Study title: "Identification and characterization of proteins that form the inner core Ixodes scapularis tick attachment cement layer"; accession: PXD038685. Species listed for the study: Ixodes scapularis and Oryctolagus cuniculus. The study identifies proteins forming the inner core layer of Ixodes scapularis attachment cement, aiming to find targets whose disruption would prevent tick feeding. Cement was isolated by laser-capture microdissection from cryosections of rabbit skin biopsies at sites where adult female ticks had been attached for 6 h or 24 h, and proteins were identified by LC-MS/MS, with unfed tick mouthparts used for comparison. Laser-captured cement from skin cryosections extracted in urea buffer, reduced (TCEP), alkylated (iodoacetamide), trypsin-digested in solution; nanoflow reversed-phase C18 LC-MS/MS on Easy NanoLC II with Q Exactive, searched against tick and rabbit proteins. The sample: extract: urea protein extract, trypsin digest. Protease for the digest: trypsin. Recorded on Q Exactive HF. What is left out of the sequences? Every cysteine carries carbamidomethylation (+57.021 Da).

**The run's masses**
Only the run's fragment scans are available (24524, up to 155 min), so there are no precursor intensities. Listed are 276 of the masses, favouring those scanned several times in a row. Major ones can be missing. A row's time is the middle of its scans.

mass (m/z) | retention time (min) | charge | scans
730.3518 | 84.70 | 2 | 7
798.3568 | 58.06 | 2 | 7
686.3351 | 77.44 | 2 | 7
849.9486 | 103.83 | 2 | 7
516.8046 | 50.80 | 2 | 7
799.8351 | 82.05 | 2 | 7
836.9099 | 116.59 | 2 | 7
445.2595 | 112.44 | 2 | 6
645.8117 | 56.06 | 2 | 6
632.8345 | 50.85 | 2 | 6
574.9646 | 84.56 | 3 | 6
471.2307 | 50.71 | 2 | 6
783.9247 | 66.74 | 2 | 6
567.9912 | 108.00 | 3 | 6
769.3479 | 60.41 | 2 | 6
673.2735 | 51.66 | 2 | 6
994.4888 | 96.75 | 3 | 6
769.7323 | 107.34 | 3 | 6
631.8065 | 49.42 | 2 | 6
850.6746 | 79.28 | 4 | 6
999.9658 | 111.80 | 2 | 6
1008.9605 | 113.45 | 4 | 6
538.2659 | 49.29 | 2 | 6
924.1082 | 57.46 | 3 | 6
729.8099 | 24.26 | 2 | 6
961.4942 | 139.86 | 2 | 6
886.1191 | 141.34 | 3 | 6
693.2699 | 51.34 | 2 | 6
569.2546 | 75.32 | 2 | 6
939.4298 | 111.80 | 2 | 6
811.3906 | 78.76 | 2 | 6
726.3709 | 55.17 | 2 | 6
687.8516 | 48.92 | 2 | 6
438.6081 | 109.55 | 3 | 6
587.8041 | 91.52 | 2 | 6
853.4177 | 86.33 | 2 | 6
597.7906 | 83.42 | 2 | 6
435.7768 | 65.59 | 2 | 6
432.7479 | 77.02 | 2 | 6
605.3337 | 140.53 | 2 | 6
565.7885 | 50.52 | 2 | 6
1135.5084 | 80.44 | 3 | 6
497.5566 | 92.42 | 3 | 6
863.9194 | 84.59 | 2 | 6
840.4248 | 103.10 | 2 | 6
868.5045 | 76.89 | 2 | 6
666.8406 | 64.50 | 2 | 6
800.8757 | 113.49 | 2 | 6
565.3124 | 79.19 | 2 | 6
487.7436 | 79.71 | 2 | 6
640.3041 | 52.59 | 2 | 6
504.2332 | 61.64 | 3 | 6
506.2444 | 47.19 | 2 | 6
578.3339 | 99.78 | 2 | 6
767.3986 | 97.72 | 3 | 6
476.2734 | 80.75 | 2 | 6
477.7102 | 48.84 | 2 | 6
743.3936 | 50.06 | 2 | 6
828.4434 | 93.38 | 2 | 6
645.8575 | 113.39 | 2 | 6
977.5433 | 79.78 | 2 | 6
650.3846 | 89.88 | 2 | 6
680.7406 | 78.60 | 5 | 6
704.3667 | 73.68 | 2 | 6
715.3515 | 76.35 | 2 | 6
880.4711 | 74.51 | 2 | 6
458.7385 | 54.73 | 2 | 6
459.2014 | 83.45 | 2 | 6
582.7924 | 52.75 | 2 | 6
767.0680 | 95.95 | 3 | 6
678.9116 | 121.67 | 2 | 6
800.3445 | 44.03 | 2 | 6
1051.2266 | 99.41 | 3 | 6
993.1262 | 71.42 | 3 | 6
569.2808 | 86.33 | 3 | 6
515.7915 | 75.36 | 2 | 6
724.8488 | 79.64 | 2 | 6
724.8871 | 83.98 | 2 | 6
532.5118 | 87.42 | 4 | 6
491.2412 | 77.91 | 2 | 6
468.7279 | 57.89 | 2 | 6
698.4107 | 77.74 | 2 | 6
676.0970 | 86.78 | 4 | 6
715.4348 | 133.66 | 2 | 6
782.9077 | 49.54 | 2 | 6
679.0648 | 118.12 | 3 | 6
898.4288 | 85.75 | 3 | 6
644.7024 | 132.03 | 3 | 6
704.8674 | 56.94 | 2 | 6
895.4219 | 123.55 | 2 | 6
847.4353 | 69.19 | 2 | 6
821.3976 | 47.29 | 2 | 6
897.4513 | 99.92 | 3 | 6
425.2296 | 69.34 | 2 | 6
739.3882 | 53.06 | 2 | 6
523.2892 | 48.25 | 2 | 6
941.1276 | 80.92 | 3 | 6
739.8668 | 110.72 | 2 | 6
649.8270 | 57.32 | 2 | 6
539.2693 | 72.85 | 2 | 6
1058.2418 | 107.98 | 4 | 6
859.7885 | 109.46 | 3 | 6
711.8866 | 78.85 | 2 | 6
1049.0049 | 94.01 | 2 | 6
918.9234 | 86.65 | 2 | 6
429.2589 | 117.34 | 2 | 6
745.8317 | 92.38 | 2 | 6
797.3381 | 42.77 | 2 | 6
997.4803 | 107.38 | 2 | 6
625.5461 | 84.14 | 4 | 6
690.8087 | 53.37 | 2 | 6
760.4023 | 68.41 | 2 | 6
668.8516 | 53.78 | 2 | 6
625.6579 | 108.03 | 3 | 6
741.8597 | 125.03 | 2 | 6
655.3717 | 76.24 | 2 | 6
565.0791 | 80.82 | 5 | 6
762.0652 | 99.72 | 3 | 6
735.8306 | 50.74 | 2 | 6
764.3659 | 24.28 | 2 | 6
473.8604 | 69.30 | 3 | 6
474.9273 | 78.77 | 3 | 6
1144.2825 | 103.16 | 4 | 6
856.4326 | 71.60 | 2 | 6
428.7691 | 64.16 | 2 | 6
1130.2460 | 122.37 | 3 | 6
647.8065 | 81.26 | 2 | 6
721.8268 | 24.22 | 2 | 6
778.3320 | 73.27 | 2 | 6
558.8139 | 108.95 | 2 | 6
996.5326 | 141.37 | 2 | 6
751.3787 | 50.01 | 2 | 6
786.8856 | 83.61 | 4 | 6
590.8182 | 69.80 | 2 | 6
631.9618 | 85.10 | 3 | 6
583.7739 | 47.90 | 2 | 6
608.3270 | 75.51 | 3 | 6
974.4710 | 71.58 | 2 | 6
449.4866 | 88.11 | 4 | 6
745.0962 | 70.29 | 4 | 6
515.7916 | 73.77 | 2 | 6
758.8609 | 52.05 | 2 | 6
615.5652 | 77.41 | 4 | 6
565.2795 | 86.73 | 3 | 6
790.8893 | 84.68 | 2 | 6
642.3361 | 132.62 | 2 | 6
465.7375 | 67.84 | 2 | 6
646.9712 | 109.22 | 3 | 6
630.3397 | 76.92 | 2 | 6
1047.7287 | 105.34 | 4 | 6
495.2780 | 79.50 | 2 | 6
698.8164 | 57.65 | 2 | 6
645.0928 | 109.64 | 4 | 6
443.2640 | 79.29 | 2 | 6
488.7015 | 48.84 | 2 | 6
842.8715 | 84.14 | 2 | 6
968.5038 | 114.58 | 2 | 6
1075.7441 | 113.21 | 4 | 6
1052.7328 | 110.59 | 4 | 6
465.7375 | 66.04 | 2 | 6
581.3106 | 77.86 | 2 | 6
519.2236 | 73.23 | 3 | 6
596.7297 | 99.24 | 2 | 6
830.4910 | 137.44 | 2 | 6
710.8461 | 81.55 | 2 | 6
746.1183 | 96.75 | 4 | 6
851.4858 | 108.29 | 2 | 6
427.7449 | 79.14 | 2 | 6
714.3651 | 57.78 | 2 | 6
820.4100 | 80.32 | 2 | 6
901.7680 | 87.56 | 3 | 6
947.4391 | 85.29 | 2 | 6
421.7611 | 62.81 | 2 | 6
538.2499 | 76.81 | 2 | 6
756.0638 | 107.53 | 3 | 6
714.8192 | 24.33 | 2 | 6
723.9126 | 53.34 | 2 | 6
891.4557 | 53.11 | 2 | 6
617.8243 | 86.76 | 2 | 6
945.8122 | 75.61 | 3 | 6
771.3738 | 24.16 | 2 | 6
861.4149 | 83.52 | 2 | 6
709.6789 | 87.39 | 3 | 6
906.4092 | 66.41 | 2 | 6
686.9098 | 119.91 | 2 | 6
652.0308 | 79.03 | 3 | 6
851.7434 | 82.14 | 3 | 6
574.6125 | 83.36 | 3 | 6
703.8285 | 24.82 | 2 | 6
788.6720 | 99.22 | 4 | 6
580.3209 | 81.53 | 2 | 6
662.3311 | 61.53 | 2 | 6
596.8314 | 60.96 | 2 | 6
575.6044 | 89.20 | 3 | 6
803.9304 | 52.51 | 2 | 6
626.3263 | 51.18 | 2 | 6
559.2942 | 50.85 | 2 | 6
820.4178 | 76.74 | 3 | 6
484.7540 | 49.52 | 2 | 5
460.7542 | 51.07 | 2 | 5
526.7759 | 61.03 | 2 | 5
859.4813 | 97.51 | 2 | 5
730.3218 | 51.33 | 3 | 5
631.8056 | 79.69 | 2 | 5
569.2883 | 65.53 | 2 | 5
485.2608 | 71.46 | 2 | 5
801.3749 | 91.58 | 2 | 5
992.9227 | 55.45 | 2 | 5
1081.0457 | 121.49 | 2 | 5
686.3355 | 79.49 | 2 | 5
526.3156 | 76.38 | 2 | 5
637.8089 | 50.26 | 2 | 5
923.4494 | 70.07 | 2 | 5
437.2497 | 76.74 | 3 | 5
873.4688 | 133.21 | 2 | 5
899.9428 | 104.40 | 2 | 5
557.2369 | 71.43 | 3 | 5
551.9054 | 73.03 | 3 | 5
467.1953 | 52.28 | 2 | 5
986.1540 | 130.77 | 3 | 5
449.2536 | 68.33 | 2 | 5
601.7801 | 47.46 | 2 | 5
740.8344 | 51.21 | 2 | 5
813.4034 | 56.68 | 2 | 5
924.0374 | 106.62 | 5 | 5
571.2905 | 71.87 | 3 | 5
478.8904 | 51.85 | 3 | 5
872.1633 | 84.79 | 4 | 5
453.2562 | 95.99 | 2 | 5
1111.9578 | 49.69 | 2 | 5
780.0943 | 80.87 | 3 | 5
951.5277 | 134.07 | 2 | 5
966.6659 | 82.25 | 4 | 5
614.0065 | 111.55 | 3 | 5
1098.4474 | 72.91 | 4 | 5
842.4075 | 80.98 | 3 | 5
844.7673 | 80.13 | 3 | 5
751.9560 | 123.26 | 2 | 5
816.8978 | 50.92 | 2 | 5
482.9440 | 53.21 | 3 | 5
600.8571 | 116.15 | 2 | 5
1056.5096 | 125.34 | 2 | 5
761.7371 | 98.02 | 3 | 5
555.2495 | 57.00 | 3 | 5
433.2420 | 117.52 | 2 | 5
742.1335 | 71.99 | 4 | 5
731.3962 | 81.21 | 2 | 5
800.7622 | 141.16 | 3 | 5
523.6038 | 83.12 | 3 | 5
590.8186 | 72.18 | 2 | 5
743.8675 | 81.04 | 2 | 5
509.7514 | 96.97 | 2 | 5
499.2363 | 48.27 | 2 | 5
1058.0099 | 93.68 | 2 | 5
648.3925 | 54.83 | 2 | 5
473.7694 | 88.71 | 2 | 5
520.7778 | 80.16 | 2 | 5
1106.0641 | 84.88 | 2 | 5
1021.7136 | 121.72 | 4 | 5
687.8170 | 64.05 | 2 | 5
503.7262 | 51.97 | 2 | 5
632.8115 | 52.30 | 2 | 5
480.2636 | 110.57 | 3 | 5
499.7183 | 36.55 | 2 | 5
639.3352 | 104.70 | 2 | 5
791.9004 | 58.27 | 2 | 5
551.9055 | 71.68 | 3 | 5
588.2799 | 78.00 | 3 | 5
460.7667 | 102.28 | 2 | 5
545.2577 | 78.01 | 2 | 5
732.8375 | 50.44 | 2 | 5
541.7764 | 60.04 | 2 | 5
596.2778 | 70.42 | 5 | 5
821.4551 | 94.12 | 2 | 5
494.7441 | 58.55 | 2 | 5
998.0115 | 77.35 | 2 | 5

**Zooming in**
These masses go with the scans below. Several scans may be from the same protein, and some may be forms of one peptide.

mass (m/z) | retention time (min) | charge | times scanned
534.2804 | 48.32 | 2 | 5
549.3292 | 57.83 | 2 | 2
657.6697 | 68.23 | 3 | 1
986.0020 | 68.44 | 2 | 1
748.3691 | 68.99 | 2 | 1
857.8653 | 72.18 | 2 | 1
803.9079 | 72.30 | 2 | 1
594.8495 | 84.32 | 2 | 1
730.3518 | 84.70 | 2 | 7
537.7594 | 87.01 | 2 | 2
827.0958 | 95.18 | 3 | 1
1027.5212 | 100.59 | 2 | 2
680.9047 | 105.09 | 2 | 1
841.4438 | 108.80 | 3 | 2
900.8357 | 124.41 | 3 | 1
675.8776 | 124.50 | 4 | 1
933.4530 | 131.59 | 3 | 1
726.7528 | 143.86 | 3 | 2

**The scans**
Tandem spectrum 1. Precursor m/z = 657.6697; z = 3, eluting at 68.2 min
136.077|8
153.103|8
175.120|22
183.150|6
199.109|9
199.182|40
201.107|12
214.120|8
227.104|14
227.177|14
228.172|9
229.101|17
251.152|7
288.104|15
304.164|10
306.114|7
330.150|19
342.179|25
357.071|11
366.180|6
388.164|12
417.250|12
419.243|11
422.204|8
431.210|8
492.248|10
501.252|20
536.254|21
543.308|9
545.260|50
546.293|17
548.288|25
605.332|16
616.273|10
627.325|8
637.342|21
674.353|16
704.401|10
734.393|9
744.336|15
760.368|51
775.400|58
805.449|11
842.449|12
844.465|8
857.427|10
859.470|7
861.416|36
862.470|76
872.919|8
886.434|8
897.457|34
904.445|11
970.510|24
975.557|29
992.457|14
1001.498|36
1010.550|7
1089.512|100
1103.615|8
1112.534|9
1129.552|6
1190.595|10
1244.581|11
Top candidate: ILYSHLDQPETQEIER [0.99]
Peak identities: 175.120 y1+ +R | 304.164 y2+ +E | 417.250 y3+ +I | 546.293 y4+ +E | 674.353 y5+ +Q | 775.400 y6+ +T | 904.445 y7+ +E | 1001.498 y8+ +P | 501.252 y8++ | 1129.552 y9+ +Q | 1244.581 y10+ +D | 872.919 y14++ | 227.177 b2+ +IL | 842.449 b7+ | 970.510 b8+ +Q | 886.434 y7-H2O+ | 492.248 y8-H2O++ | 1112.534 y9-NH3+ | 199.182 a2+ | 366.180 int HLD | 388.164 int YSH | 136.077 immonium Y

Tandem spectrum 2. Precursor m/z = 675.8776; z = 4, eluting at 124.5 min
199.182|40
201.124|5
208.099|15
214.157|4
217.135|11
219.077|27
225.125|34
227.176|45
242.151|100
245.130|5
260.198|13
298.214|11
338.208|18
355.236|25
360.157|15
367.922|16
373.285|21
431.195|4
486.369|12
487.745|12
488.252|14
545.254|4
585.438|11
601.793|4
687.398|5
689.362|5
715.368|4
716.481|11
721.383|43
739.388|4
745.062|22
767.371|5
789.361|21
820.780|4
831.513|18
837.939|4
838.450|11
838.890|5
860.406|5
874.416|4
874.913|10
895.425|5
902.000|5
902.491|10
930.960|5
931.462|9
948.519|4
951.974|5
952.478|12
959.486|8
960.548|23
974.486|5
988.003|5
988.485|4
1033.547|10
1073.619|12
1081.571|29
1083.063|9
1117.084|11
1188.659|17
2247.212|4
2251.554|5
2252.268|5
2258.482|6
Top candidate: LQLLAPFDKWDGKDLEDMVILIK [0.99]
Peak identities: 260.198 y2+ +IK | 373.285 y3+ +L | 486.369 y4+ +I | 585.438 y5+ +V | 716.481 y6+ +M | 831.513 y7+ +D | 960.548 y8+ +E | 1073.619 y9+ +L | 1188.659 y10+ +D | 687.398 y12++ +GK | 837.939 y14++ +WD | 902.000 y15++ +K | 1081.571 y18++ +PFD | 721.383 y18+++ | 1117.084 y19++ +A | 745.062 y19+++ | 242.151 b2+ +LQ | 355.236 b3+ +L | 225.125 b2-NH3+ | 338.208 b3-NH3+ | 214.157 a2+ | 199.182 int LL-CO | 217.135 int PF-CO | 227.176 int LL | 245.130 int PF | 298.214 int LLA | 360.157 int PFD | 431.195 int APFD | 488.252 int PFDK | 789.361 int PFDKWD

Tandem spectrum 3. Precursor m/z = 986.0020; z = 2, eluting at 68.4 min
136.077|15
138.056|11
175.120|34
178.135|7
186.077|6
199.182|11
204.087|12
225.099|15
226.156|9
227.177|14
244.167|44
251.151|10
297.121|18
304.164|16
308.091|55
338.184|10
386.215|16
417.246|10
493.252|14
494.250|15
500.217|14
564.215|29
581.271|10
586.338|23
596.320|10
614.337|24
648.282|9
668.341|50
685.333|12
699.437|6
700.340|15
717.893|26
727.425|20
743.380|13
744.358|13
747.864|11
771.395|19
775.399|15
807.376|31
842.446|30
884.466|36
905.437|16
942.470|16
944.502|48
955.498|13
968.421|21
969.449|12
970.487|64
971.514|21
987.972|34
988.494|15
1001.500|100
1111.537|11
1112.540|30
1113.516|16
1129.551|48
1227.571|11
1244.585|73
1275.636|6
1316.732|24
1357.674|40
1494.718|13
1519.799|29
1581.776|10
Same neutral mass as scan 1, in a different charge state and at about the same time. Recurring here: that scan's b7+, y1+, y2+, y3+, y6+, y8+, y9+ and y10+.
Top candidate: ILYSHLDQPETQEIER [0.99]
Peak identities: 175.120 y1+ +R | 304.164 y2+ +E | 417.246 y3+ +I | 775.399 y6+ +TQE | 1001.500 y8+ +PE | 1129.551 y9+ +Q | 1244.585 y10+ +D | 1357.674 y11+ +L | 1494.718 y12+ +H | 747.864 y12++ | 1581.776 y13+ +S | 227.177 b2+ +IL | 614.337 b5+ +YSH | 727.425 b6+ +L | 842.446 b7+ +D | 970.487 b8+ +Q | 1111.537 y9-H2O+ | 1112.540 y9-NH3+ | 1227.571 y10-NH3+ | 596.320 b5-H2O+ | 199.182 a2+ | 586.338 a5+ | 225.099 int SH | 251.151 int HL | 338.184 int SHL | 136.077 immonium Y

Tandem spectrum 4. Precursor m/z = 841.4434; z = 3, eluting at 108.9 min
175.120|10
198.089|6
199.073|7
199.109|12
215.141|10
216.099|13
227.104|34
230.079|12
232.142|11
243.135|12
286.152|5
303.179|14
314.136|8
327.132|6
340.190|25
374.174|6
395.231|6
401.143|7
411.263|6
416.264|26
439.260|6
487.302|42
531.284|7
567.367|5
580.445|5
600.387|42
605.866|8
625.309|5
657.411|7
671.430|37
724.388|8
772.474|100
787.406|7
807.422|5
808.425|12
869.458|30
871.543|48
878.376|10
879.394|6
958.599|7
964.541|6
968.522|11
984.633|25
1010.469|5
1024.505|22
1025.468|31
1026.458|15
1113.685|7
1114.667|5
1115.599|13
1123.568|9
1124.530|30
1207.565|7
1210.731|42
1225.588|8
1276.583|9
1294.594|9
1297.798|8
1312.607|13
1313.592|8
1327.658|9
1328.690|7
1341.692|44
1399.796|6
Top candidate: NDGNPATHAFVTSPELVTALAIAGR [0.99]
Peak identities: 175.120 y1+ +R | 232.142 y2+ +G | 303.179 y3+ +A | 416.264 y4+ +I | 487.302 y5+ +A | 600.387 y6+ +L | 671.430 y7+ +A | 772.474 y8+ +T | 871.543 y9+ +V | 984.633 y10+ +L | 1113.685 y11+ +E | 1210.731 y12+ +P | 605.866 y12++ | 230.079 b2+ +ND | 401.143 b4+ +GN | 878.376 b9+ | 1124.530 b11+ +FV | 1312.607 b13+ +TS | 286.152 y3-NH3+ | 1207.565 b12-H2O+ | 1294.594 b13-H2O+ | 199.109 int PE-CO | 215.141 int EL-CO | 227.104 int PE | 243.135 int EL | 314.136 int SPE | 340.190 int PEL | 439.260 int PELV

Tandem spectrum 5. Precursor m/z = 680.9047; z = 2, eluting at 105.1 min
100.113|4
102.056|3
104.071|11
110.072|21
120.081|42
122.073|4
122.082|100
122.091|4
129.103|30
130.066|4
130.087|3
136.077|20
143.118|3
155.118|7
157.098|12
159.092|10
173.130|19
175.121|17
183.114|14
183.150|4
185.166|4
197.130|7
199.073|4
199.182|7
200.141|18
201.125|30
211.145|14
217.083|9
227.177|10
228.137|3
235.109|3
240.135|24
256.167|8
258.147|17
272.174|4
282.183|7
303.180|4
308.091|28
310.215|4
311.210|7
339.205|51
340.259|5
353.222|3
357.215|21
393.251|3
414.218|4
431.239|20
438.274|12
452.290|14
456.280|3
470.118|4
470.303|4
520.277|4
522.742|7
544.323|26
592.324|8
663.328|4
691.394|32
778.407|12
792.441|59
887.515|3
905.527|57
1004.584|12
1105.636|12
Top candidate: VGVTVLTFIQQR [0.99]
Peak identities: 175.121 y1+ +R | 303.180 y2+ +Q | 431.239 y3+ +Q | 544.323 y4+ +I | 691.394 y5+ +F | 792.441 y6+ +T | 905.527 y7+ +L | 1105.636 y9+ +TV | 157.098 b2+ +VG | 256.167 b3+ +V | 357.215 b4+ +T | 456.280 b5+ +V | 887.515 y7-H2O+ | 339.205 b4-H2O+ | 438.274 b5-H2O+ | 129.103 a2+ | 173.130 int VT-CO | 183.114 int VT-H2O | 201.125 int VT | 240.135 int GVT-H2O | 258.147 int GVT | 120.081 immonium F

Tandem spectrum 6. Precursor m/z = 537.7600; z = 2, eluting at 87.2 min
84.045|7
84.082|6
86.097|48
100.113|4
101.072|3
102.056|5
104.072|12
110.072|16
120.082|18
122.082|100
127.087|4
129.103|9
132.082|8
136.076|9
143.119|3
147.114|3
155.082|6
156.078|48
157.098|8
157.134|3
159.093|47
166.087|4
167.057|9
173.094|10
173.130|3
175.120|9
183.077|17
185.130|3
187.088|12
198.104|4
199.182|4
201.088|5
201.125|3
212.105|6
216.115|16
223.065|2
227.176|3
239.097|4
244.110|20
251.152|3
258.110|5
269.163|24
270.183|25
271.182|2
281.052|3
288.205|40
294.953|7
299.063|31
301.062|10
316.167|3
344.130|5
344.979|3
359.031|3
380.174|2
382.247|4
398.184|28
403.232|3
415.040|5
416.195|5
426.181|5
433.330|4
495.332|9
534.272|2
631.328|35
Top candidate: EAGWPMDIR [0.99]
Peak identities: 175.120 y1+ +R | 288.205 y2+ +I | 403.232 y3+ +D | 534.272 y4+ +M | 631.328 y5+ +P | 316.167 y5++ | 201.088 b2+ +EA | 258.110 b3+ +G | 183.077 b2-H2O+ | 426.181 b4-H2O+ | 102.056 a1+ | 173.094 a2+ | 344.130 int PMD | 84.045 immonium E-H2O | 86.097 immonium L/I | 159.093 immonium W

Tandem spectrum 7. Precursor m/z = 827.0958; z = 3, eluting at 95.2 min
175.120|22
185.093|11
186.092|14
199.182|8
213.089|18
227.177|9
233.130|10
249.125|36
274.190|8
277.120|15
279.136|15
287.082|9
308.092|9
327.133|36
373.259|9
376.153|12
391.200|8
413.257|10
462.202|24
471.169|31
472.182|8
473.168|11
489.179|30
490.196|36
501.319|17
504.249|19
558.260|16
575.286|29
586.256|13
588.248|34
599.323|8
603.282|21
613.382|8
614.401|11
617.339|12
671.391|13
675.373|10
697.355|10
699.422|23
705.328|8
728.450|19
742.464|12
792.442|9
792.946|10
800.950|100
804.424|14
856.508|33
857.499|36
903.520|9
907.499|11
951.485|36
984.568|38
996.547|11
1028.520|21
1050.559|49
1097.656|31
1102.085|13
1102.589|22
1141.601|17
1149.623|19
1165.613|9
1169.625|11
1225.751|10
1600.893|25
Top candidate: FEPDNYLPYDKLQQNLQVVR [0.99]
Peak identities: 175.120 y1+ +R | 274.190 y2+ +V | 373.259 y3+ +V | 501.319 y4+ +Q | 614.401 y5+ +L | 728.450 y6+ +N | 856.508 y7+ +Q | 984.568 y8+ +Q | 1097.656 y9+ +L | 1225.751 y10+ +K | 613.382 y10++ | 1600.893 y13+ +PYD | 800.950 y13++ | 857.499 y14++ +L | 1102.085 y18++ | 277.120 b2+ +FE | 792.442 y13-NH3++ | 249.125 a2+ | 327.133 int PDN | 376.153 int PYD | 391.200 int NYL | 490.196 int PDNY | 504.249 int PYDK | 603.282 int PDNYL | 617.339 int PYDKL | 792.946 y13-NH3++ isotope | 1102.589 y18++ isotope

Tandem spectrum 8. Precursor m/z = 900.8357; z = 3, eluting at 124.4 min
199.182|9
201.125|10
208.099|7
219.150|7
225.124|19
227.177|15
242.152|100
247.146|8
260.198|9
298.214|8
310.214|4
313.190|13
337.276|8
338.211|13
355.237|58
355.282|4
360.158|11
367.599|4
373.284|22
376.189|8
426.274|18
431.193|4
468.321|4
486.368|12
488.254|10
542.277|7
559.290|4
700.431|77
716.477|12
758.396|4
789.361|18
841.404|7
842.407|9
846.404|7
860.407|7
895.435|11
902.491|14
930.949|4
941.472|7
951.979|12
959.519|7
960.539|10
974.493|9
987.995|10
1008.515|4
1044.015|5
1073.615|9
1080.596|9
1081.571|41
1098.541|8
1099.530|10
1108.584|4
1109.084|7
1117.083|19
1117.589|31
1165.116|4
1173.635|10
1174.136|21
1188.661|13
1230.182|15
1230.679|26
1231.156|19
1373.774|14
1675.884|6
Same neutral mass as scan 2, at another charge and at about the same time. Recurring here: scan 2's y2+, y3+, y4+, y6+, y8+, y10+, y18++ and y19++.
Top candidate: LQLLAPFDKWDGKDLEDMVILIK [0.99]
Peak identities: 260.198 y2+ +IK | 373.284 y3+ +L | 486.368 y4+ +I | 716.477 y6+ +MV | 960.539 y8+ +ED | 1188.661 y10+ +DL | 1373.774 y12+ +GK | 959.519 y16++ | 1081.571 y18++ +PF | 1117.083 y19++ +A | 1173.635 y20++ +L | 1230.182 y21++ +L | 242.152 b2+ +LQ | 355.237 b3+ +L | 468.321 b4+ +L | 1108.584 y19-NH3++ | 1165.116 y20-NH3++ | 225.124 b2-NH3+ | 338.211 b3-NH3+ | 199.182 int LL-CO | 227.177 int LL | 298.214 int LLA | 360.158 int PFD | 426.274 int QLLA | 431.193 int APFD | 488.254 int PFDK | 789.361 int PFDKWD | 1109.084 y19-NH3++ isotope | 1117.589 y19++ isotope | 1174.136 y20++ isotope | 1230.679 y21++ isotope

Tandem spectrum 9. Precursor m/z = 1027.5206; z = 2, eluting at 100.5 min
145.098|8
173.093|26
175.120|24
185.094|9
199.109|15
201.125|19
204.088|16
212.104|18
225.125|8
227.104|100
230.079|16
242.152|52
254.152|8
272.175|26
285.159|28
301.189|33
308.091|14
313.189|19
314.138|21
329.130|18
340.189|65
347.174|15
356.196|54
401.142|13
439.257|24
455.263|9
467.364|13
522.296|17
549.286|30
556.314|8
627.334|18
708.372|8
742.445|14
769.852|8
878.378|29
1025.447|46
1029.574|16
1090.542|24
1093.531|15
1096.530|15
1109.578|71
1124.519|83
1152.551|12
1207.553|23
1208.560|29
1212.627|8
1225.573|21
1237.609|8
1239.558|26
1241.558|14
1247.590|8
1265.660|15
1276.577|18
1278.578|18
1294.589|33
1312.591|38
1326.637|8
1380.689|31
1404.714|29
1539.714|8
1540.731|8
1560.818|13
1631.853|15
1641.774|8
Relative to scan 4, the neutral mass is about 468.28 Da lighter. Recurring here: that scan's b2+, b4+, b9+, b11+ and b13+. Moved by the same mass: scan 4's y12+ to 742.445 (y7+ here).
Top candidate: NDGNPATHAFVTSPELVTAL [0.90]
Peak identities: 742.445 y7+ | 1029.574 y10+ +VTS | 230.079 b2+ +ND | 401.142 b4+ +GN | 878.378 b9+ | 1025.447 b10+ +F | 1124.519 b11+ +V | 1225.573 b12+ +T | 1312.591 b13+ +S | 769.852 b15++ +PE | 1207.553 b12-H2O+ | 1294.589 b13-H2O+ | 1096.530 a11+ | 314.138 int SPE | 340.189 int PEL | 439.257 int PELV | 1208.560 b12-H2O+ isotope

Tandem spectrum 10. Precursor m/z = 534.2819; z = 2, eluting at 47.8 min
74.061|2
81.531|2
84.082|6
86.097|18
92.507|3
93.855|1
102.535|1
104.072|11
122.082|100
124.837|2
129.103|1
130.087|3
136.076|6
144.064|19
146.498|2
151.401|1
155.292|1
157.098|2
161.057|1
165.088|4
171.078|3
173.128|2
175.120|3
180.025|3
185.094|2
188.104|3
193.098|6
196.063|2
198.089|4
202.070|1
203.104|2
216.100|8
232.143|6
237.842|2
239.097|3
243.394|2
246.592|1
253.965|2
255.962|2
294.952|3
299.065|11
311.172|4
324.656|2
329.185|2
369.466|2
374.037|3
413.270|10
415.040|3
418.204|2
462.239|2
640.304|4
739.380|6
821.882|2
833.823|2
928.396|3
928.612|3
Top candidate: NTIVTSYNR [0.50]
Peak identities: 175.120 y1+ +R | 640.304 y5+ | 739.380 y6+ +V | 216.100 b2+ +NT | 329.185 b3+ +I | 198.089 b2-H2O+ | 311.172 b3-H2O+ | 188.104 a2+ | 74.061 immonium T | 86.097 immonium L/I | 136.076 immonium Y

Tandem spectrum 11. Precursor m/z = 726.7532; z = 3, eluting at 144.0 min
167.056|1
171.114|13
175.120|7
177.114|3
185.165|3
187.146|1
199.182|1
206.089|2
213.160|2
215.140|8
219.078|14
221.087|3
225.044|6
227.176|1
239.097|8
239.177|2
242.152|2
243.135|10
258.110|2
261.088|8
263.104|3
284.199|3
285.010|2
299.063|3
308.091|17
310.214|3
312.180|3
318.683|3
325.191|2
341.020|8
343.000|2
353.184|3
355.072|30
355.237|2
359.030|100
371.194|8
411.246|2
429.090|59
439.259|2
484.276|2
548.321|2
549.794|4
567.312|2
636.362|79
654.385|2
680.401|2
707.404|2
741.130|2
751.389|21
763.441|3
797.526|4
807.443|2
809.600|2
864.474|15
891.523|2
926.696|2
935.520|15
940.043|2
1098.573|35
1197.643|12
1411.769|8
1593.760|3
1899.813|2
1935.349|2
Top candidate: AVIEQLLTLVYAIDPQVHR [0.99]
Peak identities: 175.120 y1+ +R | 312.180 y2+ +H | 411.246 y3+ +V | 636.362 y5+ +PQ | 318.683 y5++ | 751.389 y6+ +D | 864.474 y7+ +I | 935.520 y8+ +A | 1098.573 y9+ +Y | 549.794 y9++ | 1197.643 y10+ +V | 1411.769 y12+ +TL | 171.114 b2+ +AV | 284.199 b3+ +I | 654.385 b6+ +EQL | 325.191 int PQV | 353.184 int IEQ-H2O | 355.237 int QLL | 371.194 int IEQ

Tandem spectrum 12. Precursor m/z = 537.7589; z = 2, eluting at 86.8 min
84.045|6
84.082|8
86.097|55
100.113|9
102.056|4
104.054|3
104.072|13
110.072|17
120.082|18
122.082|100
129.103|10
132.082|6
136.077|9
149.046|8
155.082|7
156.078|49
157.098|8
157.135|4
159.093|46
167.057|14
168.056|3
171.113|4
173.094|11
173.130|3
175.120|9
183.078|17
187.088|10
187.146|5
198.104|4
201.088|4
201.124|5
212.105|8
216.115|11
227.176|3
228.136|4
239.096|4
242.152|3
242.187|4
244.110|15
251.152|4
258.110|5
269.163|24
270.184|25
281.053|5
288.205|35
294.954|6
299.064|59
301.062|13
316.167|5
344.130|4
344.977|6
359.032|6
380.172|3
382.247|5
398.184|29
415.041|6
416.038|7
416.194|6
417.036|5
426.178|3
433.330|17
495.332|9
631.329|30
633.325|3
Same precursor as scan 6 and at about the same time. Shared peaks include scan 6's b2+, b3+, y1+, y2+, y5+ and y5++.
Top candidate: EAGWPMDIR [0.99]
Peak identities: 175.120 y1+ +R | 288.205 y2+ +I | 631.329 y5+ +PMD | 316.167 y5++ | 201.088 b2+ +EA | 258.110 b3+ +G | 183.078 b2-H2O+ | 426.178 b4-H2O+ | 102.056 a1+ | 173.094 a2+ | 344.130 int PMD | 84.045 immonium E-H2O | 86.097 immonium L/I | 104.054 immonium M | 159.093 immonium W

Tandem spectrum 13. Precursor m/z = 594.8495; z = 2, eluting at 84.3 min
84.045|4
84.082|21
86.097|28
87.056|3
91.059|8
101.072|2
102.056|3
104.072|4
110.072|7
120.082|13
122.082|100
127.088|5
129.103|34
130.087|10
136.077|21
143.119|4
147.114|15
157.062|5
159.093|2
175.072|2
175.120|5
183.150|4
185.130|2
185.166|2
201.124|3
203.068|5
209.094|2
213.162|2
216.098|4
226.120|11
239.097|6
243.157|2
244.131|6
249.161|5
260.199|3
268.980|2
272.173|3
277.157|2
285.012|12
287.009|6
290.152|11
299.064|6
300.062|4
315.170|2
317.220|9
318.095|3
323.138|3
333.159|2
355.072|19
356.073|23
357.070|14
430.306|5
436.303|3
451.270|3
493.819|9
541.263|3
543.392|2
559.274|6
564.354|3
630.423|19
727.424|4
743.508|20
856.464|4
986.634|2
Top candidate: SDDKLSLLGLK [0.99]
Peak identities: 147.114 y1+ +K | 260.199 y2+ +L | 317.220 y3+ +G | 430.306 y4+ +L | 543.392 y5+ +L | 630.423 y6+ +S | 743.508 y7+ +L | 436.303 y8++ +K | 986.634 y9+ +D | 493.819 y9++ | 203.068 b2+ +SD | 318.095 b3+ +D | 559.274 b5+ +KL | 129.103 y1-H2O+ | 130.087 y1-NH3+ | 541.263 b5-H2O+ | 175.072 a2+ | 84.082 immonium K-NH3 | 86.097 immonium L/I

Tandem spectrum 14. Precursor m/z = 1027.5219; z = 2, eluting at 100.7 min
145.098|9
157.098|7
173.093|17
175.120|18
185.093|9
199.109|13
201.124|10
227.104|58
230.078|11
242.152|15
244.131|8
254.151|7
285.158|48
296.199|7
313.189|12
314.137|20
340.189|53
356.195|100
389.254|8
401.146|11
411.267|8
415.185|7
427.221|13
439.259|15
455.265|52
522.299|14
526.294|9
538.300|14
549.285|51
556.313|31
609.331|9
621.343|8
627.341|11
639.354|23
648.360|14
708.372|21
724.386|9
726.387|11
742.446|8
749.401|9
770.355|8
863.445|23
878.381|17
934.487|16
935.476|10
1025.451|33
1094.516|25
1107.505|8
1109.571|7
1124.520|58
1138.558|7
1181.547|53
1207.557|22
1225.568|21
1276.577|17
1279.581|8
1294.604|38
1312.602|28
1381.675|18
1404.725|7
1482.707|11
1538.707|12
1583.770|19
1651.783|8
Same precursor as scan 9 and at about the same time. Recurring here: scan 9's b2+, b4+, b9+, b10+, b11+, b12+, b13+ and y7+.
Top candidate: NDGNPATHAFVTSPELVTAL [0.90]
Peak identities: 742.446 y7+ | 230.078 b2+ +ND | 401.146 b4+ +GN | 878.381 b9+ | 1025.451 b10+ +F | 1124.520 b11+ +V | 1225.568 b12+ +T | 1312.602 b13+ +S | 1538.707 b15+ +PE | 1651.783 b16+ +L | 1207.557 b12-H2O+ | 314.137 int SPE | 340.189 int PEL | 415.185 int TSPE | 427.221 int SPEL | 439.259 int PELV

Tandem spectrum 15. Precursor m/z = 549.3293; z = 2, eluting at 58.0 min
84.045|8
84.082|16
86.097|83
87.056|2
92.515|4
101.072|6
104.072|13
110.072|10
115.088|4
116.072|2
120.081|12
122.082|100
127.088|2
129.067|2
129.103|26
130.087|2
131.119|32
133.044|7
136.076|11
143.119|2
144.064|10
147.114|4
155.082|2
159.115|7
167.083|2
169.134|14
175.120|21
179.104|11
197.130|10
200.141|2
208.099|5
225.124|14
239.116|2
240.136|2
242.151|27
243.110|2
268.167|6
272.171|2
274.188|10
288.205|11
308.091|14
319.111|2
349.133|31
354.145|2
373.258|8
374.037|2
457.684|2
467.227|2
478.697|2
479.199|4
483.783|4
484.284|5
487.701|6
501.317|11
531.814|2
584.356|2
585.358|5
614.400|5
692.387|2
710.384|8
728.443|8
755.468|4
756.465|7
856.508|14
Compared with scan 7, the neutral mass is about 1381.62 Da lighter. Shared peaks include scan 7's y1+, y2+, y3+, y4+, y5+, y6+ and y7+.
Top candidate: LQQNLQVVR [0.99]
Peak identities: 175.120 y1+ +R | 274.188 y2+ +V | 373.258 y3+ +V | 501.317 y4+ +Q | 614.400 y5+ +L | 728.443 y6+ +N | 856.508 y7+ +Q | 242.151 b2+ +LQ | 225.124 b2-NH3+ | 467.227 b4-NH3+ | 84.045 immonium Q-NH3 | 86.097 immonium L/I | 87.056 immonium N | 101.072 immonium Q

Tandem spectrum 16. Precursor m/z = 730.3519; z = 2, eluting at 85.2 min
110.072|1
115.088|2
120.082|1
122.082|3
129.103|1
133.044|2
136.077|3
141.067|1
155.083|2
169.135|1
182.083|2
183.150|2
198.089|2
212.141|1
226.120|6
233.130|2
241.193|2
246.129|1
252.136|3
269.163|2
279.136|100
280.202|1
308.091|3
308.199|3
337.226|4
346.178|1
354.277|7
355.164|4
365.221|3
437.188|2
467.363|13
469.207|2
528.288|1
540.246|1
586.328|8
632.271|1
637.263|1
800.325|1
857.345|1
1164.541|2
Top candidate: no confident match

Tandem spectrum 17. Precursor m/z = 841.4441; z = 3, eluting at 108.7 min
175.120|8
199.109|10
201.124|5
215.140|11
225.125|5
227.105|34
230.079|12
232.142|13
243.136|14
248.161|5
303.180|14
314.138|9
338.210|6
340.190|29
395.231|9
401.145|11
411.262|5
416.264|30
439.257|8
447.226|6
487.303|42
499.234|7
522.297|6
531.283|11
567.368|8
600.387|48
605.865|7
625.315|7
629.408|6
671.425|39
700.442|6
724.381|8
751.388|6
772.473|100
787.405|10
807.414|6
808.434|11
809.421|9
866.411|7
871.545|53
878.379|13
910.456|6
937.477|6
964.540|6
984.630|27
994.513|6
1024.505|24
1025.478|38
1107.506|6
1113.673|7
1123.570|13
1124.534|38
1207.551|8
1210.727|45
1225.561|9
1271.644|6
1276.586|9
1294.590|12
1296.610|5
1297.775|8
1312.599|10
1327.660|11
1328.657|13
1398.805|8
The same precursor as scan 4 and at about the same time. Shared peaks include scan 4's y6+, y7+, y8+, y9+, y10+, y11+, y12+ and y12++.
Top candidate: NDGNPATHAFVTSPELVTALAIAGR [0.99]
Peak identities: 175.120 y1+ +R | 232.142 y2+ +G | 303.180 y3+ +A | 416.264 y4+ +I | 487.303 y5+ +A | 600.387 y6+ +L | 671.425 y7+ +A | 772.473 y8+ +T | 871.545 y9+ +V | 984.630 y10+ +L | 1113.673 y11+ +E | 1210.727 y12+ +P | 605.865 y12++ | 1398.805 y14+ +TS | 230.079 b2+ +ND | 401.145 b4+ +GN | 878.379 b9+ | 1225.561 b12+ +FVT | 1312.599 b13+ +S | 1107.506 b11-NH3+ | 1207.551 b12-H2O+ | 1294.590 b13-H2O+ | 199.109 int PE-CO | 201.124 int VT | 215.140 int EL-CO | 225.125 int EL-H2O | 227.105 int PE | 243.136 int EL | 314.138 int SPE | 340.190 int PEL | 439.257 int PELV | 625.315 int PATHAF

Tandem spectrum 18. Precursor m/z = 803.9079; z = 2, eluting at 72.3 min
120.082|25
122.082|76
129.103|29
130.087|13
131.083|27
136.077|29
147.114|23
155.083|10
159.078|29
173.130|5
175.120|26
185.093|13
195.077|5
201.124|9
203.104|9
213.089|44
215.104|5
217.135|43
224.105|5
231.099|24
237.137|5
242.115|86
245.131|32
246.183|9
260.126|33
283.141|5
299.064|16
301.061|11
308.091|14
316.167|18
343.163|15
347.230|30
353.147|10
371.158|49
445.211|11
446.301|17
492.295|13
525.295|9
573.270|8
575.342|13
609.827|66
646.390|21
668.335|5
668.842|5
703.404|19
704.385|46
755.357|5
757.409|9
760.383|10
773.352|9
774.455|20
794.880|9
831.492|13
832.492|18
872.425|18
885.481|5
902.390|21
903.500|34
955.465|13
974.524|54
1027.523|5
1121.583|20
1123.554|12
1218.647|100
Top candidate: SATEPFAEQAEVTVK [0.99]
Peak identities: 147.114 y1+ +K | 246.183 y2+ +V | 347.230 y3+ +T | 446.301 y4+ +V | 575.342 y5+ +E | 646.390 y6+ +A | 974.524 y9+ +AEQ | 1121.583 y10+ +F | 1218.647 y11+ +P | 609.827 y11++ | 760.383 y14++ +ATE | 159.078 b2+ +SA | 260.126 b3+ +T | 129.103 y1-H2O+ | 130.087 y1-NH3+ | 757.409 y7-NH3+ | 885.481 y8-H2O+ | 242.115 b3-H2O+ | 371.158 b4-H2O+ | 131.083 a2+ | 173.130 int VT-CO | 201.124 int VT | 203.104 int TE-CO | 213.089 int TE-H2O | 217.135 int PF-CO | 231.099 int TE | 245.131 int PF | 316.167 int PFA | 445.211 int EPFA | 573.270 int PFAEQ | 120.082 immonium F

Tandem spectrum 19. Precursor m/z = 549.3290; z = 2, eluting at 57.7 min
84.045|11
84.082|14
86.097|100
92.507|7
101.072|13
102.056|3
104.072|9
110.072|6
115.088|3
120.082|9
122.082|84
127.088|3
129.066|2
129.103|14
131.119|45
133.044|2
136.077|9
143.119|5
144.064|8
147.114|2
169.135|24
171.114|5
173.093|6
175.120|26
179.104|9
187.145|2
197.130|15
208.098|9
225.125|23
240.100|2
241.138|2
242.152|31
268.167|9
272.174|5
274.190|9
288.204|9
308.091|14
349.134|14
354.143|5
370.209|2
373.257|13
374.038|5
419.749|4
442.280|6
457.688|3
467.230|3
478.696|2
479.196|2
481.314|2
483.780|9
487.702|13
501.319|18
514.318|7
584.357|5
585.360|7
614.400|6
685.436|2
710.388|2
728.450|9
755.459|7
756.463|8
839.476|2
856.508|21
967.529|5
Same precursor as scan 15 and at about the same time. Shared peaks include scan 15's b2+, y1+, y2+, y3+, y4+, y5+, y6+ and y7+.
Top candidate: LQQNLQVVR [0.99]
Peak identities: 175.120 y1+ +R | 274.190 y2+ +V | 373.257 y3+ +V | 501.319 y4+ +Q | 614.400 y5+ +L | 728.450 y6+ +N | 856.508 y7+ +Q | 242.152 b2+ +LQ | 370.209 b3+ +Q | 839.476 y7-NH3+ | 967.529 y8-NH3+ | 225.125 b2-NH3+ | 467.230 b4-NH3+ | 84.045 immonium Q-NH3 | 86.097 immonium L/I | 101.072 immonium Q

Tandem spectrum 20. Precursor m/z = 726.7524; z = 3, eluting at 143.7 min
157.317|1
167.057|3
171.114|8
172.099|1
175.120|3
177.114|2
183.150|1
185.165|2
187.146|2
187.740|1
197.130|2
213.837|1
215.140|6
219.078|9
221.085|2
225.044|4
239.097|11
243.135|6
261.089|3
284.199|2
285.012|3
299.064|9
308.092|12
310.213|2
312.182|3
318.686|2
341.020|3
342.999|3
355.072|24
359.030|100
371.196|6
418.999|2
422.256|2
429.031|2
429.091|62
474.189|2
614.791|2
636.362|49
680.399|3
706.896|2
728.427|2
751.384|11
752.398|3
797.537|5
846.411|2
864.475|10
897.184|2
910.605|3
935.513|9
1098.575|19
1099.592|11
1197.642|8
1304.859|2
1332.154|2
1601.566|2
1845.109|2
Same precursor as scan 11 and at about the same time. Shared peaks include that scan's y2+, y5+, y5++, y6+, y7+, y8+, y9+ and y10+.
Top candidate: AVIEQLLTLVYAIDPQVHR [0.99]
Peak identities: 175.120 y1+ +R | 312.182 y2+ +H | 636.362 y5+ +PQV | 318.686 y5++ | 751.384 y6+ +D | 864.475 y7+ +I | 935.513 y8+ +A | 1098.575 y9+ +Y | 1197.642 y10+ +V | 171.114 b2+ +AV | 284.199 b3+ +I | 371.196 int IEQ

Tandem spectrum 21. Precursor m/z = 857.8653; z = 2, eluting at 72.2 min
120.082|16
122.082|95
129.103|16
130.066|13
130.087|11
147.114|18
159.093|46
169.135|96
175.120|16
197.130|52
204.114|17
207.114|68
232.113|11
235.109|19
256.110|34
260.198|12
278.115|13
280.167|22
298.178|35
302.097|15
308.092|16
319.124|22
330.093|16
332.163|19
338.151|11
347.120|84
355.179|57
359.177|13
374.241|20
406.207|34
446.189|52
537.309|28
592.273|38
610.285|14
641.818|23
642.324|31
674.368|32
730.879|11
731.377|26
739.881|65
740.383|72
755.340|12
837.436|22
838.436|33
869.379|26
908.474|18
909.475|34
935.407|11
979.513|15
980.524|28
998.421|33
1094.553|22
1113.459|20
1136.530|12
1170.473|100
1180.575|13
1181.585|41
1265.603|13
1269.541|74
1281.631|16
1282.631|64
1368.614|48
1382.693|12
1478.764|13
Top candidate: WCVVGDENYGEGSSR [0.99]
Peak identities: 175.120 y1+ +R | 406.207 y4+ +GSS | 592.273 y6+ +GE | 755.340 y7+ +Y | 869.379 y8+ +N | 998.421 y9+ +E | 1113.459 y10+ +D | 1170.473 y11+ +G | 1269.541 y12+ +V | 1368.614 y13+ +V | 347.120 b2+ +WC | 446.189 b3+ +V | 319.124 a2+ | 359.177 int CVV | 159.093 immonium W
Likely co-fragmented peptide: SFPVTSNAAYHYNIK, 2+, precursor 856.43. Ions: 147.114 y1+ | 235.109 b2+ | 260.198 y2+ | 332.163 b3+ | 374.241 y3+ | 537.309 y4+ | 674.368 y5+ | 837.436 y6+ | 908.474 y7+ | 979.513 y8+ | 1180.575 y10+ | 1281.631 y11+

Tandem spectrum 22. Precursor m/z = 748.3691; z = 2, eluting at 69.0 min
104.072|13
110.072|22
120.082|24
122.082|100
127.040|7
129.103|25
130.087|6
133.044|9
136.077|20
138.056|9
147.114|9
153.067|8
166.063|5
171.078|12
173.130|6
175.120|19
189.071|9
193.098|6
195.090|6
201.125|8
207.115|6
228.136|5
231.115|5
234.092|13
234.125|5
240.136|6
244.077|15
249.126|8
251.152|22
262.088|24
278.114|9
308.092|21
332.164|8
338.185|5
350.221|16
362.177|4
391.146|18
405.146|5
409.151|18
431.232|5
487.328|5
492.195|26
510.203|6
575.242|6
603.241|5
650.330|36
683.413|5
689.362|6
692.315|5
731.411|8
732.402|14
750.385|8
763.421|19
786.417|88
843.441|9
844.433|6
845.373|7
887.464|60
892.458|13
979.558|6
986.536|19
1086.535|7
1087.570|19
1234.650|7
Top candidate: CTFTVTPGSEQIR [0.99]
Peak identities: 175.120 y1+ +R | 689.362 y6+ | 786.417 y7+ +P | 887.464 y8+ +T | 986.536 y9+ +V | 1234.650 y11+ +FT | 262.088 b2+ +CT | 510.203 b4+ +FT | 244.077 b2-H2O+ | 391.146 b3-H2O+ | 492.195 b4-H2O+ | 692.315 b6-H2O+ | 133.044 a1+ | 234.092 a2+ | 173.130 int TV-CO | 201.125 int TV | 231.115 int TF-H2O | 249.126 int TF | 120.082 immonium F

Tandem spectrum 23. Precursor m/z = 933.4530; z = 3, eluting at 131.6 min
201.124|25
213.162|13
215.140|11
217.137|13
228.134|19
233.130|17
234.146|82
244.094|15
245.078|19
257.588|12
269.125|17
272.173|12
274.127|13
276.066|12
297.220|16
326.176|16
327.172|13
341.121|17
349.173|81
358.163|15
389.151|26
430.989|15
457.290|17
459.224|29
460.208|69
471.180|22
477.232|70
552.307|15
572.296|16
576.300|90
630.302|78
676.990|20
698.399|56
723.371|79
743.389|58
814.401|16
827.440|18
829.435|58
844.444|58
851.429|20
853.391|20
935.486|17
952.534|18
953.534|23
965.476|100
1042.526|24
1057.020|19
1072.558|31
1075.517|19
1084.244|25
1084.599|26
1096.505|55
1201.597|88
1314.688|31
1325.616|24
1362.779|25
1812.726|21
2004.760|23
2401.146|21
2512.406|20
Top candidate: FRNPDITLDELCDLMNQFVQDSK [0.99]
Peak identities: 234.146 y2+ +SK | 349.173 y3+ +D | 477.232 y4+ +Q | 576.300 y5+ +V | 723.371 y6+ +F | 851.429 y7+ +Q | 965.476 y8+ +N | 1096.505 y9+ +M | 630.302 b5+ | 743.389 b6+ +I | 844.444 b7+ +T | 1072.558 b9+ +LD | 1201.597 b10+ +E | 1314.688 b11+ +L | 459.224 y4-H2O+ | 460.208 y4-NH3+ | 215.140 int IT | 228.134 int VQ | 244.094 int QD | 245.078 int DE | 276.066 int CD | 326.176 int PDI | 358.163 int LDE | 389.151 int LCD

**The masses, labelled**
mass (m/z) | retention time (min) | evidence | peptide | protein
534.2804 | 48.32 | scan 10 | NTIVTSYNR (uncertain) | Aconitate hydratase, mitochondrial (A0A4D5S0Q1), if the peptide is right
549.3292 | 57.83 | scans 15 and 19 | LQQNLQVVR | Aconitate hydratase, mitochondrial (A0A4D5S0Q1)
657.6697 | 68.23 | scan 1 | ILYSHLDQPETQEIER | Aconitate hydratase, mitochondrial (A0A4D5S0Q1)
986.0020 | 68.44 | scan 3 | ILYSHLDQPETQEIER | Aconitate hydratase, mitochondrial (A0A4D5S0Q1)
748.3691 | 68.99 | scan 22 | CTFTVTPGSEQIR | Aconitate hydratase, mitochondrial (A0A4D5S0Q1)
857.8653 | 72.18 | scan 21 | WCVVGDENYGEGSSR | Aconitate hydratase, mitochondrial (A0A4D5S0Q1)
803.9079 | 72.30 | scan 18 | SATEPFAEQAEVTVK | carbonyl reductase (NADPH) (A0A4D5RSH3)
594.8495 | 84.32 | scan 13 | SDDKLSLLGLK | Aconitate hydratase, mitochondrial (A0A4D5S0Q1)
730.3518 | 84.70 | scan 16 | no label | -
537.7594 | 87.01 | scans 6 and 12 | EAGWPMDIR | Aconitate hydratase, mitochondrial (A0A4D5S0Q1)
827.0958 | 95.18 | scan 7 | FEPDNYLPYDKLQQNLQVVR | Aconitate hydratase, mitochondrial (A0A4D5S0Q1)
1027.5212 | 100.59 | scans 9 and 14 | NDGNPATHAFVTSPELVTAL | Aconitate hydratase, mitochondrial (A0A4D5S0Q1)
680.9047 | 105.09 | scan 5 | VGVTVLTFIQQR | carbonyl reductase (NADPH) (A0A4D5RSH3)
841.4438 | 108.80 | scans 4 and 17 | NDGNPATHAFVTSPELVTALAIAGR | Aconitate hydratase, mitochondrial (A0A4D5S0Q1)
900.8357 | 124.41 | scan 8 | LQLLAPFDKWDGKDLEDMVILIK | Aconitate hydratase, mitochondrial (A0A4D5S0Q1)
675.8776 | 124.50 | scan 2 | LQLLAPFDKWDGKDLEDMVILIK | Aconitate hydratase, mitochondrial (A0A4D5S0Q1)
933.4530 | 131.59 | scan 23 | FRNPDITLDELCDLMNQFVQDSK | carbonyl reductase (NADPH) (A0A4D5RSH3)
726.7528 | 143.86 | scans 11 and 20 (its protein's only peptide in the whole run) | AVIEQLLTLVYAIDPQVHR | V-type proton ATPase subunit G (B7QK14) (rests on one peptide)

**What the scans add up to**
- Scans 1, 2, 3, 4, 6, 7, 8, 9, 12, 13, 14, 15, 17, 19, 21 and 22: 10 peptides of Aconitate hydratase, mitochondrial (A0A4D5S0Q1). These scans cover residues 41-60, 73-88, 374-382, 416-428, 484-508, 569-591, 661-675 and 724-734 of its 785 residues. Scan 10 may belong here too.
- Scans 5, 18 and 23: 3 peptides of carbonyl reductase (NADPH) (A0A4D5RSH3). These scans cover residues 96-110, 155-177 and 196-207 of its 277 residues.